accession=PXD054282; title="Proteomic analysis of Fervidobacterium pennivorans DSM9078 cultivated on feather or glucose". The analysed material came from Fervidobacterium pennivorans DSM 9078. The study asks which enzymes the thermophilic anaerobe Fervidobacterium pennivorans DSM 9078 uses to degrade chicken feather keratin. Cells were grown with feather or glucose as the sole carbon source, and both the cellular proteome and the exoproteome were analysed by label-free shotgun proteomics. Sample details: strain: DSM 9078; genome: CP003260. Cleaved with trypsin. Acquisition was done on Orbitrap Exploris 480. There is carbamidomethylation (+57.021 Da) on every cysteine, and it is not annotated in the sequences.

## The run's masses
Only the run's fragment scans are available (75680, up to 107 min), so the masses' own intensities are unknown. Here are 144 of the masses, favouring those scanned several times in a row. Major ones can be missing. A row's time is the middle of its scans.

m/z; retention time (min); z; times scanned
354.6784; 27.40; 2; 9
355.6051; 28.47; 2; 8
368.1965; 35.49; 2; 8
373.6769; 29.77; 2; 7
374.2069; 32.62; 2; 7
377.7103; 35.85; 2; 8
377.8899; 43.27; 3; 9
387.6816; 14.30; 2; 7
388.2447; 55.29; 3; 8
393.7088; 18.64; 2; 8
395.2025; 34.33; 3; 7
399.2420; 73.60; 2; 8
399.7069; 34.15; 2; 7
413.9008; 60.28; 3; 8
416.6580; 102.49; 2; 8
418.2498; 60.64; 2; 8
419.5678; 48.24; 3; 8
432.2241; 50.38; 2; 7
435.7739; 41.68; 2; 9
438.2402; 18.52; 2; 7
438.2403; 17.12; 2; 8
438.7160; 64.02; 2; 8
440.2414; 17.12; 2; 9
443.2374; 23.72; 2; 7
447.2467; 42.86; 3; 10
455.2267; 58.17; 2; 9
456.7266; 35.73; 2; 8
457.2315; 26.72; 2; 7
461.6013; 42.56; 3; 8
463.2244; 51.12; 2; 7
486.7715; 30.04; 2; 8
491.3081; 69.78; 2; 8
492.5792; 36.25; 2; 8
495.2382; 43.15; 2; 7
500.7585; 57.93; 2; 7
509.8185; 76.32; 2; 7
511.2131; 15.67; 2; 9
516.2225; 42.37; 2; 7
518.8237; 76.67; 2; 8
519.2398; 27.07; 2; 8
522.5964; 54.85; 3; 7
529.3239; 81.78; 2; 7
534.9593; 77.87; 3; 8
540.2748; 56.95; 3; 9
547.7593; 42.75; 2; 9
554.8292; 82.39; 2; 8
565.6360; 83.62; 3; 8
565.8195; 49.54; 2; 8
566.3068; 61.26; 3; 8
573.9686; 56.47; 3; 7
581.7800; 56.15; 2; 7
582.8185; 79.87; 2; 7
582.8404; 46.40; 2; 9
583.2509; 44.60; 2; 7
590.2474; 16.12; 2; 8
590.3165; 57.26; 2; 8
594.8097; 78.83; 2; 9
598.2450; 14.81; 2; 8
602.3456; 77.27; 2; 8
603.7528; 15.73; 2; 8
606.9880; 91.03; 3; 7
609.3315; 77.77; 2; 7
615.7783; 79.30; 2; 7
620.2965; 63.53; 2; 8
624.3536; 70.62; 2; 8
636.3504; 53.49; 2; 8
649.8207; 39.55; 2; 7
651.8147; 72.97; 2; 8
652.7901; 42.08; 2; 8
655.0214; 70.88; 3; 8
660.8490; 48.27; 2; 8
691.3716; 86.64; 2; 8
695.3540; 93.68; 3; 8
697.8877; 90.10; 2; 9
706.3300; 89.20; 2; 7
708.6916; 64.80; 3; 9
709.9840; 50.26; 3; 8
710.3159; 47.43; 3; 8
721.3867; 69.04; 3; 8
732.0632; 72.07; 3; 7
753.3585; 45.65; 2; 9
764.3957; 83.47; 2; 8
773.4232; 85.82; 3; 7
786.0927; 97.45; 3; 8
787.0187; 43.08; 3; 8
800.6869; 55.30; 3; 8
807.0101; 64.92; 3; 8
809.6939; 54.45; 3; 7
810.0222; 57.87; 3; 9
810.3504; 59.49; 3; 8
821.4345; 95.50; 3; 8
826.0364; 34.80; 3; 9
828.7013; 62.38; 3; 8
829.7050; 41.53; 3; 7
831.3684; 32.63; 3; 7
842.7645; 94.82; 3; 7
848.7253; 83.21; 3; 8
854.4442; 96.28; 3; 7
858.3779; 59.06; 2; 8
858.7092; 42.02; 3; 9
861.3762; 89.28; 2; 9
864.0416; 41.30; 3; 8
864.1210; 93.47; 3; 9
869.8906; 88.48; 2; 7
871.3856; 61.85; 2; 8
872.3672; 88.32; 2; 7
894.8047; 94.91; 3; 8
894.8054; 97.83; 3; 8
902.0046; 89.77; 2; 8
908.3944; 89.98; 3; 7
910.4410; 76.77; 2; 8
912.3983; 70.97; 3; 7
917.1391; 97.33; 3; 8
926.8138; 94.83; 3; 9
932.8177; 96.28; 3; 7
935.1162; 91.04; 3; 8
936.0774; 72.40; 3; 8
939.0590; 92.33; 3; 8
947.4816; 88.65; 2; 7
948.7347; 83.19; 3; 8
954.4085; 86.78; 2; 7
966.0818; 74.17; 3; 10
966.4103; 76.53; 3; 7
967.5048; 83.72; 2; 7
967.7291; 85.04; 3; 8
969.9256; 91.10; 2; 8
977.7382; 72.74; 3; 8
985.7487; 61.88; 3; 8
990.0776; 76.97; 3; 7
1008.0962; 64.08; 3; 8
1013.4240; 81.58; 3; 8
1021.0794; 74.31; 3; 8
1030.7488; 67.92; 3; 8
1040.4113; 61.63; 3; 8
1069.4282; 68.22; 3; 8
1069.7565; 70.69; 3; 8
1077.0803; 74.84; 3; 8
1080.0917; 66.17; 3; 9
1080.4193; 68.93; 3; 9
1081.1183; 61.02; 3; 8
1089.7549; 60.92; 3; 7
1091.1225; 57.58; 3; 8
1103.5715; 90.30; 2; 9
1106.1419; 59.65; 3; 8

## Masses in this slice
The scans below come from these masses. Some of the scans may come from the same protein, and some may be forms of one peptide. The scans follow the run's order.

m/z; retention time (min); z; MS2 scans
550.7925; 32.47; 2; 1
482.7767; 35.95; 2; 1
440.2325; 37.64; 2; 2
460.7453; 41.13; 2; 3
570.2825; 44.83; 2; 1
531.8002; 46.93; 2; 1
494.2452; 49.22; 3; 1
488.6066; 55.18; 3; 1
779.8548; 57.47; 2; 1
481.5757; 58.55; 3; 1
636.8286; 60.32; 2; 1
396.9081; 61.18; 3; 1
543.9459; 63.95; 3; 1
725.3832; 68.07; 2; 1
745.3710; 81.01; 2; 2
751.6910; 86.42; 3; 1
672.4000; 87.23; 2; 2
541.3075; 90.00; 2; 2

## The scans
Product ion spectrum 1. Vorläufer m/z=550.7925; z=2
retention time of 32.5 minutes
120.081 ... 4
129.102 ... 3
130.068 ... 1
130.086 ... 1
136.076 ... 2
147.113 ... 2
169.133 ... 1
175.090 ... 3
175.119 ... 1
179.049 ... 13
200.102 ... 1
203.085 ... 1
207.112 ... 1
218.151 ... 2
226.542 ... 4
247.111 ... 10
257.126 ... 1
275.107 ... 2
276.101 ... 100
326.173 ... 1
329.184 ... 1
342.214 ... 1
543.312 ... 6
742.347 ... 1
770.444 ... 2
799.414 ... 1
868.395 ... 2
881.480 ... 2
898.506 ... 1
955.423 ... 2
Ions assigned: y1-H2O 129.102, y1-NH3 130.086, y1 147.113, a2 175.090, b2 203.085, y2 218.151, y3-H2O 329.184, y5 543.312, y7 770.444, y8-NH3 881.480, y8 898.506
Possible peptides:
  MAQNLPVEAK (prob. 90%)
Protein: Prepilin-type N-terminal cleavage/methylation domain-containing protein (Ferpe_1224, H9UCR9)

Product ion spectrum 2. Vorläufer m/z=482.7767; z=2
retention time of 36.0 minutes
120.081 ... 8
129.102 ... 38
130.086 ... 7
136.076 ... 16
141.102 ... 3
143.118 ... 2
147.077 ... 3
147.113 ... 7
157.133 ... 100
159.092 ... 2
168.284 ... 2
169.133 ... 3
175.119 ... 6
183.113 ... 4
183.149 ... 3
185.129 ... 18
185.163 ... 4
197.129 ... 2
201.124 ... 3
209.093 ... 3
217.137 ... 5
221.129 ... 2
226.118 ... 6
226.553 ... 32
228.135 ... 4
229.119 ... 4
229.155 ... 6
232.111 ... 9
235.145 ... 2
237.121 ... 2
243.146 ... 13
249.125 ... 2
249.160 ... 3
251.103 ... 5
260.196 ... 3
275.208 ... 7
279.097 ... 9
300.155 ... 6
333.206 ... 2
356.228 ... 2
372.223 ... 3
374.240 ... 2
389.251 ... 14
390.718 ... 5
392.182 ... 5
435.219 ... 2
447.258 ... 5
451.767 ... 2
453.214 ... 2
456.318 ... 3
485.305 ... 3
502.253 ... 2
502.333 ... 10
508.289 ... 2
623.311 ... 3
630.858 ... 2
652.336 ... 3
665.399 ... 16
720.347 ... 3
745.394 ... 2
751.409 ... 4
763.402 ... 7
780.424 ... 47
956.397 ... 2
Ions assigned: -
Possible peptides: no reliable match

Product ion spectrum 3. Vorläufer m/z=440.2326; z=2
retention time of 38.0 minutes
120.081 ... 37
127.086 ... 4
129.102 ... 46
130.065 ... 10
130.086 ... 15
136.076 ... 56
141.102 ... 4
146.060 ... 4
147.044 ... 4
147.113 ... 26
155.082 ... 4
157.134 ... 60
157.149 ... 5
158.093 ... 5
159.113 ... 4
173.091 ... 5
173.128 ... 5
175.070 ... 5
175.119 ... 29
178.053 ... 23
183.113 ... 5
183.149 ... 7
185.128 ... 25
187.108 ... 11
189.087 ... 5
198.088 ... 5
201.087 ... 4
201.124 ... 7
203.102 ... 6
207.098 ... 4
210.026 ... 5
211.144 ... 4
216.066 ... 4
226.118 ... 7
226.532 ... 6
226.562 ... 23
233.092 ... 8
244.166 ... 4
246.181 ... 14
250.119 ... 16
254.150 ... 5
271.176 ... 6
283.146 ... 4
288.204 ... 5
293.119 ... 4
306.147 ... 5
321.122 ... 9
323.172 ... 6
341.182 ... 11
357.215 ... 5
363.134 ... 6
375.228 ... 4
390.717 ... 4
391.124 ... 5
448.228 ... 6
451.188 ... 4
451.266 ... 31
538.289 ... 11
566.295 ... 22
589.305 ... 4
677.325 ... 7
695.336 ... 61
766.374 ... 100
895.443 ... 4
Ions assigned: imm(Y) 136.076, a2 157.134, y1-NH3 158.093, int AE-CO 173.091, y1 175.119, b2 185.128, int AE 201.087, y2-NH3 271.176, y2 288.204, y3 451.266, y4 566.295, y5-H2O 677.325, y5 695.336, y6 766.374
Possible peptides:
  IAEDYLR (prob. 99%)
Protein: Alpha-mannosidase (Ferpe_1013, H9UC79)

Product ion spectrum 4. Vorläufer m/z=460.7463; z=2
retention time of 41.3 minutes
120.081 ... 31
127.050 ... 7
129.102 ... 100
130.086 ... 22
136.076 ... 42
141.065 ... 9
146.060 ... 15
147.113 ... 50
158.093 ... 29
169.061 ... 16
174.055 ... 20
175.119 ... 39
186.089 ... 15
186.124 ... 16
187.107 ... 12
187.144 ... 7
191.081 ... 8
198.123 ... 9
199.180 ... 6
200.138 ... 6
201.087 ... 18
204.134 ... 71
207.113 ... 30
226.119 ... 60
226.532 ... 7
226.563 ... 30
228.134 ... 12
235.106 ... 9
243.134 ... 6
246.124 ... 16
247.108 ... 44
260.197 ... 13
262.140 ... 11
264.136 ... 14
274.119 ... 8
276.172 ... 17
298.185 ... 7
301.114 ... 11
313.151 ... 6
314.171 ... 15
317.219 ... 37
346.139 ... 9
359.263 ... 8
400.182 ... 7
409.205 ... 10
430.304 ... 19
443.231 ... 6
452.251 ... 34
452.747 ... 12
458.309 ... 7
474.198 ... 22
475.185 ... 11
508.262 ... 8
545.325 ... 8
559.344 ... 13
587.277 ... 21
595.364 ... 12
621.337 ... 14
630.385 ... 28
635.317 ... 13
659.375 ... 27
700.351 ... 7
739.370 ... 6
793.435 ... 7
Ions assigned: -
Possible peptides: no peptide assigned

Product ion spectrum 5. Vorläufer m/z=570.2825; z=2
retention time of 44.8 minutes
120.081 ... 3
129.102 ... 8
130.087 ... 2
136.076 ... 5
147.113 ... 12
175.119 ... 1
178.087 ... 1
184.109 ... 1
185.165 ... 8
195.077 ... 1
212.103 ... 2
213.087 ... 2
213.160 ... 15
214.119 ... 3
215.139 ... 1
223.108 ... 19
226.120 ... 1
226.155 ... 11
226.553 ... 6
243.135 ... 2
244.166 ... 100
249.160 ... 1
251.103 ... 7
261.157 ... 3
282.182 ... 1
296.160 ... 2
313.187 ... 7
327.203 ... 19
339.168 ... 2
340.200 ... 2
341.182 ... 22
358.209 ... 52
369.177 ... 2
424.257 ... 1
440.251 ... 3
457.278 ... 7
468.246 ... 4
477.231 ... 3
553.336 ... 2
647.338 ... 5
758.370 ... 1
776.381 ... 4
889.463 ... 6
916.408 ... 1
Ions assigned: y1-H2O 129.102, y1-NH3 130.087, imm(Y) 136.076, y1 147.113, a2 223.108, b2 251.103, y2 261.157, y4 477.231, y6 647.338, y7-H2O 758.370, y7 776.381, y8 889.463
Possible peptides:
  SYLEGLSENK (prob. 99%)
Protein: Alpha-mannosidase (Ferpe_1013, H9UC79)

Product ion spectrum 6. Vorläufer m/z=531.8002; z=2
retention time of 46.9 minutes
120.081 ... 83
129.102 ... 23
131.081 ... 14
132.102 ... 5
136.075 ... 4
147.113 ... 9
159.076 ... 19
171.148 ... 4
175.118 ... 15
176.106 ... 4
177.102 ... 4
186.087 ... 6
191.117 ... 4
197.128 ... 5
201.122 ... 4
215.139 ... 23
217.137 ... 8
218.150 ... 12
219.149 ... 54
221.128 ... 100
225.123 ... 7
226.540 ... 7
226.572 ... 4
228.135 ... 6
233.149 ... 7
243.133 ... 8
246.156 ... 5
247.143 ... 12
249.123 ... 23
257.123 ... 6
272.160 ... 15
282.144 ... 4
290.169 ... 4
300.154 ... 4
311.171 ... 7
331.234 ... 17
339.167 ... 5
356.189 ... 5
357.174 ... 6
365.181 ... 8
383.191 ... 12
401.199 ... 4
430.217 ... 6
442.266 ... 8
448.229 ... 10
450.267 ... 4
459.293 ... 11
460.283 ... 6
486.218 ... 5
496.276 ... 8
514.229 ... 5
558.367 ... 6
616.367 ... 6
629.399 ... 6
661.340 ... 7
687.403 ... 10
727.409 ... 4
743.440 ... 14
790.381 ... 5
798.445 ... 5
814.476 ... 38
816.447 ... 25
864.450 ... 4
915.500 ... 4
Ions assigned: imm(F) 120.081, y1-H2O 129.102, y1 147.113, int AN 186.087, y2-NH3 201.122, y2 218.150, a2 221.128, int VQ 228.135, b2 249.123, int ANA 257.123, y3 331.234, y4-NH3 442.266, y4 459.293, y6 629.399, y7 743.440, y8 814.476
Possible peptides:
  TFANAVQLAK (prob. 99%)
Protein: Alpha-mannosidase (Ferpe_1013, H9UC79)

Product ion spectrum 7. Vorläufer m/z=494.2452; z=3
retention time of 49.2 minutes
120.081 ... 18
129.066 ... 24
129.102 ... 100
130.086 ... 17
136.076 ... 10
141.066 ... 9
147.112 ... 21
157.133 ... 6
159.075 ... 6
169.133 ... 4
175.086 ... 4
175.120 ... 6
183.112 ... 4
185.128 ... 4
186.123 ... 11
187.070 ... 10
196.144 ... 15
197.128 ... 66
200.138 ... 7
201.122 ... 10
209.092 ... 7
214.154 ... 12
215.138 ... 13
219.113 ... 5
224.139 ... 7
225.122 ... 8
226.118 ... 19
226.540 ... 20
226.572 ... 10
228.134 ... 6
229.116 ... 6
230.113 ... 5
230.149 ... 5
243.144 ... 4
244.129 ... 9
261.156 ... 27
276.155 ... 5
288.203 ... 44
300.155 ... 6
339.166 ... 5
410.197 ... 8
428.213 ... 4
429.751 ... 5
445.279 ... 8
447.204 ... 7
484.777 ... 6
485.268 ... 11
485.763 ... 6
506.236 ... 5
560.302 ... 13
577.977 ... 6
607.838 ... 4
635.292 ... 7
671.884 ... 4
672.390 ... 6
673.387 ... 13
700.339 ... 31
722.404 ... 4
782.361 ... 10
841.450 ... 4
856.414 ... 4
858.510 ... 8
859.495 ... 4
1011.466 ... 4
Ions assigned: imm(F) 120.081, y1-H2O 129.102, y1-NH3 130.086, y1 147.112, a2 215.138, b2-H2O 225.122, b3-H2O 339.166, y7-NH3 2+ 447.204, y8 2+ 506.236, y5 635.292, y6 782.361, y8 1011.466
Possible peptides:
  EINLTQFCDGRK (prob. 90%)
Protein: Alpha-mannosidase (Ferpe_1013, H9UC79)

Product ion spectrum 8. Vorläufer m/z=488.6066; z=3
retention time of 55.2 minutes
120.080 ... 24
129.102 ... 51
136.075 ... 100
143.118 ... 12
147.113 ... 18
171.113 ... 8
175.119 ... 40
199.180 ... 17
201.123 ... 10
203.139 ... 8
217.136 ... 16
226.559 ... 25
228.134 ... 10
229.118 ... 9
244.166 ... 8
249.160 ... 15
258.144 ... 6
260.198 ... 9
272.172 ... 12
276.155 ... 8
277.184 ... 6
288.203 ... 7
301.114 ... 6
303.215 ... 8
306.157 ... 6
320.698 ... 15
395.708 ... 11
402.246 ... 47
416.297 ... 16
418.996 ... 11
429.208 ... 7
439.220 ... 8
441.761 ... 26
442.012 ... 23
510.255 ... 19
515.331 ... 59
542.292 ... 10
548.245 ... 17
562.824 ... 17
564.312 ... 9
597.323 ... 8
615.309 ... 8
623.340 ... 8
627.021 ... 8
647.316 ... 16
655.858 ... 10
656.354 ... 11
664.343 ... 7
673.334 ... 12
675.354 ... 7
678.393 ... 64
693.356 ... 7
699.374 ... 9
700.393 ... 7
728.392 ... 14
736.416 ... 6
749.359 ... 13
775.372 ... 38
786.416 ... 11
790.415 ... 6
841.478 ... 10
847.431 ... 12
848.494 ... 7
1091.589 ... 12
Ions assigned: y1-H2O 129.102, imm(Y) 136.075, y1 147.113, a2 201.123, b2 229.118, y2-H2O 258.144, y2 276.155, y3 439.220, y4 510.255, b5 615.309, y5 623.340, a6 700.393, b6 728.392, b7 841.478
Possible peptides:
  EVRETLLIAYEK (prob. 95%)
Protein: Alpha-mannosidase (Ferpe_1013, H9UC79)

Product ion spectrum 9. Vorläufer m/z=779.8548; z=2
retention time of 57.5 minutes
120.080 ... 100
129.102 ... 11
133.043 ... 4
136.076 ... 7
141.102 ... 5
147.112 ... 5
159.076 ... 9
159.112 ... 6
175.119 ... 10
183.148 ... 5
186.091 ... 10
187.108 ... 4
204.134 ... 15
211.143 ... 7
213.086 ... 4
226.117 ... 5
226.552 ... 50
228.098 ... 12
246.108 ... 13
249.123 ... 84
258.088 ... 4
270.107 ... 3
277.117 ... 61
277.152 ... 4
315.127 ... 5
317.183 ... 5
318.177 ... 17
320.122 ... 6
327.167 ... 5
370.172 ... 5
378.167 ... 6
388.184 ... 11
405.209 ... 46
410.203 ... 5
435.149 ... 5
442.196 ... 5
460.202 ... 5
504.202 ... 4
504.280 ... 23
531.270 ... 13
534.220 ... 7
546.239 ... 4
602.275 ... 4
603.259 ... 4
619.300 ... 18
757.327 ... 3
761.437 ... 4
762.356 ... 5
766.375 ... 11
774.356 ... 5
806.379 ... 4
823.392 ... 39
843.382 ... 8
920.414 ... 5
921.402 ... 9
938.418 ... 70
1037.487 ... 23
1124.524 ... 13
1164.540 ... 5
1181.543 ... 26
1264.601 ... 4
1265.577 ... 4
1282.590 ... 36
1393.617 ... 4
Ions assigned: -
Possible peptides: unassigned

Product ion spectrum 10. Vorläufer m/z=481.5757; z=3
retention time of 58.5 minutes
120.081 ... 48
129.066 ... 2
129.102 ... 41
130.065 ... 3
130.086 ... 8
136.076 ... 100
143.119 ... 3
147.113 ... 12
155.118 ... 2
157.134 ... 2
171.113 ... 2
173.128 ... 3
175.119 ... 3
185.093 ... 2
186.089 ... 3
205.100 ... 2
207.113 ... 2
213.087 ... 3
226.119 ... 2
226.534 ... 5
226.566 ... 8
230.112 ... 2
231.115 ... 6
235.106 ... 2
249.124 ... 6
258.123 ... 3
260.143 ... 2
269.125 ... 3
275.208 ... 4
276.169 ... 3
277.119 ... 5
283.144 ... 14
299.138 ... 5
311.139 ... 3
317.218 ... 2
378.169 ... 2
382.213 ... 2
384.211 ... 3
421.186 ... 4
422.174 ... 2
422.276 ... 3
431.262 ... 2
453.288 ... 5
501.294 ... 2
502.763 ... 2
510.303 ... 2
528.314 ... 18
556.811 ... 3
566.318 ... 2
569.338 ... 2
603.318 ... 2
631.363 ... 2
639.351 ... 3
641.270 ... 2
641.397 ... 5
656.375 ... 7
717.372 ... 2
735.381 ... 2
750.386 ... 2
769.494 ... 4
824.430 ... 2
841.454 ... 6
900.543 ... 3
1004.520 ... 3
Ions assigned: imm(F) 120.081, y1-H2O 129.102, y1-NH3 130.086, imm(Y) 136.076, y1 147.113, int SF-CO 207.113, int SF 235.106, b2-H2O 258.123, y2 275.208, int FK 276.169, y6-NH3 2+ 384.211, b3-H2O 421.186, b3-NH3 422.174, y3 422.276, y8 2+ 502.763, y5-NH3 639.351, b5-H2O 641.270, y5 656.375, y7-NH3 824.430, y7 841.454, y8 1004.520
Possible peptides:
  QFYYGQSFFKK (prob. 99%)
Protein: Alpha-mannosidase (Ferpe_1013, H9UC79)
Apparently also in the isolation window: YFETMKIPNGIK/3 at m/z 480.92, with b2 311.139, y3 317.218, y4 431.262, y5 528.314, y6 641.397, y7 769.494

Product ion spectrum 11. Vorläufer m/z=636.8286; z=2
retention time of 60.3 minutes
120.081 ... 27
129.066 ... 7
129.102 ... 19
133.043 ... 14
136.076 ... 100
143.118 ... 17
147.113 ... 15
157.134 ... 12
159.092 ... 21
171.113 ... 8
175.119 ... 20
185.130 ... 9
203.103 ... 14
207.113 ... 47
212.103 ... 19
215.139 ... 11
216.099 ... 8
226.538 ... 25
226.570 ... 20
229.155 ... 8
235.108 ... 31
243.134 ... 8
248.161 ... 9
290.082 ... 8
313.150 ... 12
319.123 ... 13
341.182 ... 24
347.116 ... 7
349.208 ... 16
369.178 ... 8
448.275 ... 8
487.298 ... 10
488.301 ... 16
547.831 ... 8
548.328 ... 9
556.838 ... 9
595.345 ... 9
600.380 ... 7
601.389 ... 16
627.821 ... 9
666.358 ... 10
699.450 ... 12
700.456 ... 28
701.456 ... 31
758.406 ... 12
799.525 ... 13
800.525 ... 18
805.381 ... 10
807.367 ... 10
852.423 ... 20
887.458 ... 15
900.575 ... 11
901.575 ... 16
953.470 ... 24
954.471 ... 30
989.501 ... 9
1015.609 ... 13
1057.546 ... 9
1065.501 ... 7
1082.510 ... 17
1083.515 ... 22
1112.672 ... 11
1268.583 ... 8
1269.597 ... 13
Ions assigned: imm(F) 120.081, y1-H2O 129.102, imm(Y) 136.076, y1 147.113, b2 216.099, y2 248.161, y3 349.208, b4-NH3 369.178, y4 448.275, y5 595.345, parent-H2O 2+ 627.821, y6 758.406, b7-H2O 807.367, y7 887.458, y9 1057.546
Possible peptides:
  QSGIEYFVTTK (prob. 99%)
Protein: Alpha-mannosidase (Ferpe_1013, H9UC79)
Apparently also in the isolation window: YALECWETGESFKER/3 at m/z 635.62, with y1 175.119, b2 235.108, y5 666.358, y7 852.423, y8 953.470, y9 1082.510, y10 1268.583

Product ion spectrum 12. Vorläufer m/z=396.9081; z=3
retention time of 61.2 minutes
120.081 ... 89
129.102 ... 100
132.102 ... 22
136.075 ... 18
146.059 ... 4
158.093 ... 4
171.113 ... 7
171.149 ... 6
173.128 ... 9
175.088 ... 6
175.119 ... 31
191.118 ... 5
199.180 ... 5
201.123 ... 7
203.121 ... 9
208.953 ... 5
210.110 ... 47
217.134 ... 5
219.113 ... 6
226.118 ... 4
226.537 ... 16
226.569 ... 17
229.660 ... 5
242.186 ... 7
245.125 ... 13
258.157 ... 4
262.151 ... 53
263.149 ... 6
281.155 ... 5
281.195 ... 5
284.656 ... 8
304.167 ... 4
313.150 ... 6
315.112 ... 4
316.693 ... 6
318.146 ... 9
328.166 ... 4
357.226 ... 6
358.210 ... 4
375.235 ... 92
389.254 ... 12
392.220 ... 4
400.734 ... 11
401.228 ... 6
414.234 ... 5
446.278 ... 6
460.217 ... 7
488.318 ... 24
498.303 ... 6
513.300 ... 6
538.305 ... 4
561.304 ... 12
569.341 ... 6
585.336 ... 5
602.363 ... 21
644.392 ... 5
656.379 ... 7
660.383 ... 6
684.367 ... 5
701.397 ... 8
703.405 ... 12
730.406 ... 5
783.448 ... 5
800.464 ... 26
Ions assigned: imm(F) 120.081, y1-NH3 158.093, int LS-CO 173.128, y1 175.119, int LS 201.123, b2 242.186, y2-NH3 245.125, y2 262.151, int PTN 313.150, y3-H2O 357.226, y3-NH3 358.210, y3 375.235, b3 389.254, y7-NH3 2+ 392.220, y7 2+ 400.734, int FPTN 460.217, y4 488.318, b5-H2O 569.341, y5-NH3 585.336, y5 602.363, b6-NH3 684.367, b6 701.397, y6 703.405, y7 800.464
Possible peptides:
  IKFPTNILSR (prob. 99%)
Protein: Alpha-mannosidase (Ferpe_1013, H9UC79)

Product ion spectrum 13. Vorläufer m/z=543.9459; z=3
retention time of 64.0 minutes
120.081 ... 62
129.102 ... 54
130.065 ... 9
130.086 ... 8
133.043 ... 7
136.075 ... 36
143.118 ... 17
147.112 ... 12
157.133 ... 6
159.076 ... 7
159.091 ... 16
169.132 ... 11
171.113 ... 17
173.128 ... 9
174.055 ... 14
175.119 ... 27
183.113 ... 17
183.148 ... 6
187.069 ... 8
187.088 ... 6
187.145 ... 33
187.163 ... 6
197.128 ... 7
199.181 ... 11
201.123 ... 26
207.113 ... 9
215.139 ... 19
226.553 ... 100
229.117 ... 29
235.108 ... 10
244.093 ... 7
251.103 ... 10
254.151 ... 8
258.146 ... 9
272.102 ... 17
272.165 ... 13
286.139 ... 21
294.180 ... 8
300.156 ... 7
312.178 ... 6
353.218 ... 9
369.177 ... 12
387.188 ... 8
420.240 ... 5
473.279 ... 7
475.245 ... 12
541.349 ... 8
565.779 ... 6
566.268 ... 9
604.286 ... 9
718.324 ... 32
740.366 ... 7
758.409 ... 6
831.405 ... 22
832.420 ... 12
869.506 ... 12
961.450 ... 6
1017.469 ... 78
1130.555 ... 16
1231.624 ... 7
Ions assigned: imm(Y) 136.075, y1 175.119, a2 201.123, b2 229.117, a3 258.146, b3 286.139, int LGE 300.156, y2 312.178, int DGLT 387.188, y3 475.245, y9 2+ 565.779, y4 604.286, y5 718.324, y6 831.405, y8 1017.469, y9 1130.555, y10 1231.624
Possible peptides:
  LDGLTLGEINEYHR (prob. 99%)
Protein: Alpha-mannosidase (Ferpe_1013, H9UC79)

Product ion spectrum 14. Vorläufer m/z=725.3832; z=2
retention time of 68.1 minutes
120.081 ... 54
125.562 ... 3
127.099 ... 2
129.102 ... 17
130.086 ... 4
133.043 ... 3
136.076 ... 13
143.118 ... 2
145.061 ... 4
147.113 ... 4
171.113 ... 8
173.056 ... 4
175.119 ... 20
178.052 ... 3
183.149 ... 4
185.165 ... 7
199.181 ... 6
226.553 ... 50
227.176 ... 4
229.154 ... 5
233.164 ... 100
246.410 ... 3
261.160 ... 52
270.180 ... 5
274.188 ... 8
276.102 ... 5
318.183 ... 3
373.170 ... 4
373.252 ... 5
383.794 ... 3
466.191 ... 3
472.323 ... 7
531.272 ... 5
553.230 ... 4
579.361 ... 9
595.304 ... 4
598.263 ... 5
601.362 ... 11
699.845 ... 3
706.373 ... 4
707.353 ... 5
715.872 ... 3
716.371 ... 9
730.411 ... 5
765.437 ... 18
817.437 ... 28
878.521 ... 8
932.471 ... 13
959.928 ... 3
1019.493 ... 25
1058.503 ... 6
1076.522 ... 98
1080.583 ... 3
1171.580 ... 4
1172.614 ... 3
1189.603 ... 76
Ions assigned: imm(F) 120.081, int IG-CO 143.118, int GS 145.061, int IG 171.113, y1 175.119, int II-CO 199.181, int II 227.176, a2 233.164, b2 261.160, y2 274.188, int IGSD 373.170, y3 373.252, y4 472.323, y11 2+ 595.304, y5 601.362, parent-H2O 2+ 716.371, y6 730.411, y7 817.437, y8 932.471, y9 1019.493, y10-H2O 1058.503, y10 1076.522, y11-H2O 1171.580, y11 1189.603
Possible peptides:
  FIIGSDSEEVVVR (prob. 99%)
Protein: Alpha-mannosidase (Ferpe_1013, H9UC79)

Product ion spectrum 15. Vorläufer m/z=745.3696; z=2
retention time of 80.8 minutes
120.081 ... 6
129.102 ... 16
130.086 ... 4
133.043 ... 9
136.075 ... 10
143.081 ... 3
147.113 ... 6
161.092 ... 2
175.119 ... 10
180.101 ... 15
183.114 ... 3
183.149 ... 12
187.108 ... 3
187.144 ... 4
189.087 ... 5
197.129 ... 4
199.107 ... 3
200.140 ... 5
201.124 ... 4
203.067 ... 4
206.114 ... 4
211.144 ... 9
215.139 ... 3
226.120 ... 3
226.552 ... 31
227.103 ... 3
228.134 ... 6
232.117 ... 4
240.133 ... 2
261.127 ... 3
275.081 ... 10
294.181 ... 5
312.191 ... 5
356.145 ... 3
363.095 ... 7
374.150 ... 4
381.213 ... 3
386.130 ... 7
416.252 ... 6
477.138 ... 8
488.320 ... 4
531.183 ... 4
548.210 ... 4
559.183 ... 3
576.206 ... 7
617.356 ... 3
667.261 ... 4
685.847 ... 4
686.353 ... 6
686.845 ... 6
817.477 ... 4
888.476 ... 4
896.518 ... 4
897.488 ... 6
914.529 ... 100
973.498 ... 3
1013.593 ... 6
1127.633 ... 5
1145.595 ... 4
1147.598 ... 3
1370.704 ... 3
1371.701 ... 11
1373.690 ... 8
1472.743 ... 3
Ions assigned: imm(C(cam)) 133.043, y1 175.119, b2 203.067, b3 363.095, int CNV 374.150, b4 477.138, y4 488.320, a5 548.210, b5-NH3 559.183, b5 576.206, y5 617.356, y7 817.477, y8-H2O 896.518, y8-NH3 897.488, y8 914.529, y9 1013.593, y10 1127.633
Possible peptides:
  SDCNVPSLESLIR (prob. 99%)
Protein: Alpha-mannosidase (Ferpe_1013, H9UC79)

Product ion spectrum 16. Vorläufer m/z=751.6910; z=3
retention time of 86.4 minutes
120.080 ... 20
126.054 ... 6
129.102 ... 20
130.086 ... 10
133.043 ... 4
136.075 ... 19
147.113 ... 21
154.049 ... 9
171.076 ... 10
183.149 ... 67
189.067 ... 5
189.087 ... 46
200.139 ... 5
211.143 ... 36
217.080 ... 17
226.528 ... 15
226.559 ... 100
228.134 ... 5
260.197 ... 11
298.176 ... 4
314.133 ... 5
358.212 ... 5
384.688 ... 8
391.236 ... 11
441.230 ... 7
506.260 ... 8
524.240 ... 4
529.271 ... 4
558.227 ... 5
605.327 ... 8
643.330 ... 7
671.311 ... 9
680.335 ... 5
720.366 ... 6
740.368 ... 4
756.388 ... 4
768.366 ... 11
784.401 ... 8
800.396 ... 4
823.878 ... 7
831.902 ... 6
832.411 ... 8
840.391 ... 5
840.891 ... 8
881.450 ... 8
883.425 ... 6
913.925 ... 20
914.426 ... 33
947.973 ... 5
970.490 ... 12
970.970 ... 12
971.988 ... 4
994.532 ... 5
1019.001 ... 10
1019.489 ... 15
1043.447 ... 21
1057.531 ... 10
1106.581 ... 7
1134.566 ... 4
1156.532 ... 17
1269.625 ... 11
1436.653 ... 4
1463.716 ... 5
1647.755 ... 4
Ions assigned: imm(F) 120.080, y1-H2O 129.102, y1-NH3 130.086, imm(C(cam)) 133.043, imm(Y) 136.075, y1 147.113, a2 189.087, b2 217.080, y2 260.197, b3 314.133, int PLF 358.212, y3 391.236, y4 506.260, y5 605.327, y6 720.366, y14 2+ 840.391, y14 2+ isotope 840.891, y7 883.425, y15 2+ 913.925, y15 2+ isotope 914.426, y17 2+ 1019.001, y8 1043.447, y9 1156.532, y10 1269.625, y12 1463.716
Possible peptides:
  SEPLFSEGHLICYDVDMLK (prob. 99%)
Protein: Alpha-mannosidase (Ferpe_1013, H9UC79)

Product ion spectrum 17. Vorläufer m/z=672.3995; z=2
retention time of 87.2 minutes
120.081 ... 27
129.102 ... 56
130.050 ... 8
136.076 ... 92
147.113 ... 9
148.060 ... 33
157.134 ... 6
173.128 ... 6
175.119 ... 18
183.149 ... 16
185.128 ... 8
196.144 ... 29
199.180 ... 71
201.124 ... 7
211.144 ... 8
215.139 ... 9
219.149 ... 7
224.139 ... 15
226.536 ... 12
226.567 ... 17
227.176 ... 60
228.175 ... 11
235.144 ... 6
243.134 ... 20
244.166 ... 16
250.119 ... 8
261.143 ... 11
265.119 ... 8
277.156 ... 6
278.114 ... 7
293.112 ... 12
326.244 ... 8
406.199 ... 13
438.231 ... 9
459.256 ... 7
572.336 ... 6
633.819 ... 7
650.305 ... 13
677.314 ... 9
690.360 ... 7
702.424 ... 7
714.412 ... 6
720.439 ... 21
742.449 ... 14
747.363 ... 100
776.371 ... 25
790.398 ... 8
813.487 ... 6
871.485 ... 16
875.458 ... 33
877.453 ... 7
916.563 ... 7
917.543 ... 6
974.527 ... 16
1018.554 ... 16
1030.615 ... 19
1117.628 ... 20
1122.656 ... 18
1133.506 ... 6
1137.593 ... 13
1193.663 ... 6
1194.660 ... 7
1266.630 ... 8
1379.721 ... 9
Ions assigned: imm(F) 120.081, y1-H2O 129.102, y1 147.113, a2 199.180, b2 227.176, y2 244.166, b3 326.244, y4 459.256, y5 572.336, y7 742.449, y8 871.485, y9 1018.554, y10 1117.628
Possible peptides:
  IIVFEGLLSQPK (prob. 99%)
Protein: Alpha-mannosidase (Ferpe_1013, H9UC79)

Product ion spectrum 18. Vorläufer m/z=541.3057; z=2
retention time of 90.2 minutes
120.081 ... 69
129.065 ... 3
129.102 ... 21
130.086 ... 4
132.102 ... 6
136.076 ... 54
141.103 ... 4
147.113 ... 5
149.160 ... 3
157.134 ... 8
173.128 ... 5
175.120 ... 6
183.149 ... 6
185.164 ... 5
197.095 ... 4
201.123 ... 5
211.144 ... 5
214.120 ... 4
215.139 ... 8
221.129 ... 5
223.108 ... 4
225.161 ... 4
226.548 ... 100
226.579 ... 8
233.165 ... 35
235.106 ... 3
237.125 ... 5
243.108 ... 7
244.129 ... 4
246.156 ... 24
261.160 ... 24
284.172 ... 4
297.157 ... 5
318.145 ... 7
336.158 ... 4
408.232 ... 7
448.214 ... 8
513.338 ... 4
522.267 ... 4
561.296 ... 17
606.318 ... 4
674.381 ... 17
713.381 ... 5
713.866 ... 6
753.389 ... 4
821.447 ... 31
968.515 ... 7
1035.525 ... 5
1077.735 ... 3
Ions assigned: imm(F) 120.081, int LS-CO 173.128, y1 175.120, int LS 201.123, a2 233.165, y2 246.156, b2 261.160, b3 408.232, y4 448.214, y5 561.296, y6 674.381, y7 821.447, y8 968.515
Possible peptides:
  LFFLLSDAR (prob. 99%)
Protein: Prepilin-type N-terminal cleavage/methylation domain-containing protein (Ferpe_1224, H9UCR9)

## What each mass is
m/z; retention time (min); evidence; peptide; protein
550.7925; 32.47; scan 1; MAQNLPVEAK; Prepilin-type N-terminal cleavage/methylation domain-containing protein (H9UCR9)
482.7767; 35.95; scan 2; not assigned; -
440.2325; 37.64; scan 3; IAEDYLR; Alpha-mannosidase (H9UC79)
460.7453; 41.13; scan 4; not assigned; -
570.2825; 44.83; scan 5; SYLEGLSENK; Alpha-mannosidase (H9UC79)
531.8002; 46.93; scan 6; TFANAVQLAK; Alpha-mannosidase (H9UC79)
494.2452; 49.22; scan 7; EINLTQFCDGRK; Alpha-mannosidase (H9UC79)
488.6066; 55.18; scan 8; EVRETLLIAYEK; Alpha-mannosidase (H9UC79)
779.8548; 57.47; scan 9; not assigned; -
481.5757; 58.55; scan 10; QFYYGQSFFKK; Alpha-mannosidase (H9UC79)
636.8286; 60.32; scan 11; QSGIEYFVTTK; Alpha-mannosidase (H9UC79)
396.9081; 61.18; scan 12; IKFPTNILSR; Alpha-mannosidase (H9UC79)
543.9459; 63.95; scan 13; LDGLTLGEINEYHR; Alpha-mannosidase (H9UC79)
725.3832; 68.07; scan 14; FIIGSDSEEVVVR; Alpha-mannosidase (H9UC79)
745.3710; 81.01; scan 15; SDCNVPSLESLIR; Alpha-mannosidase (H9UC79)
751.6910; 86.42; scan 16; SEPLFSEGHLICYDVDMLK; Alpha-mannosidase (H9UC79)
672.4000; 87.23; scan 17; IIVFEGLLSQPK; Alpha-mannosidase (H9UC79)
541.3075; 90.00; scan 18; LFFLLSDAR; Prepilin-type N-terminal cleavage/methylation domain-containing protein (H9UCR9)

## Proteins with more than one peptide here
- Scans 1 and 18: 2 peptides of Prepilin-type N-terminal cleavage/methylation domain-containing protein (Ferpe_1224, H9UCR9). These scans cover residues 35-44 and 52-60 of its 173 residues.
- Scans 3, 5, 6, 7, 8, 10, 11, 12, 13, 14, 15, 16 and 17: 13 peptides of Alpha-mannosidase (Ferpe_1013, H9UC79). These scans cover residues 83-108, 125-143, 186-195, 220-231, 275-284, 332-355, 382-392, 535-541, 795-807, 821-830 and 938-949 of its 1031 residues.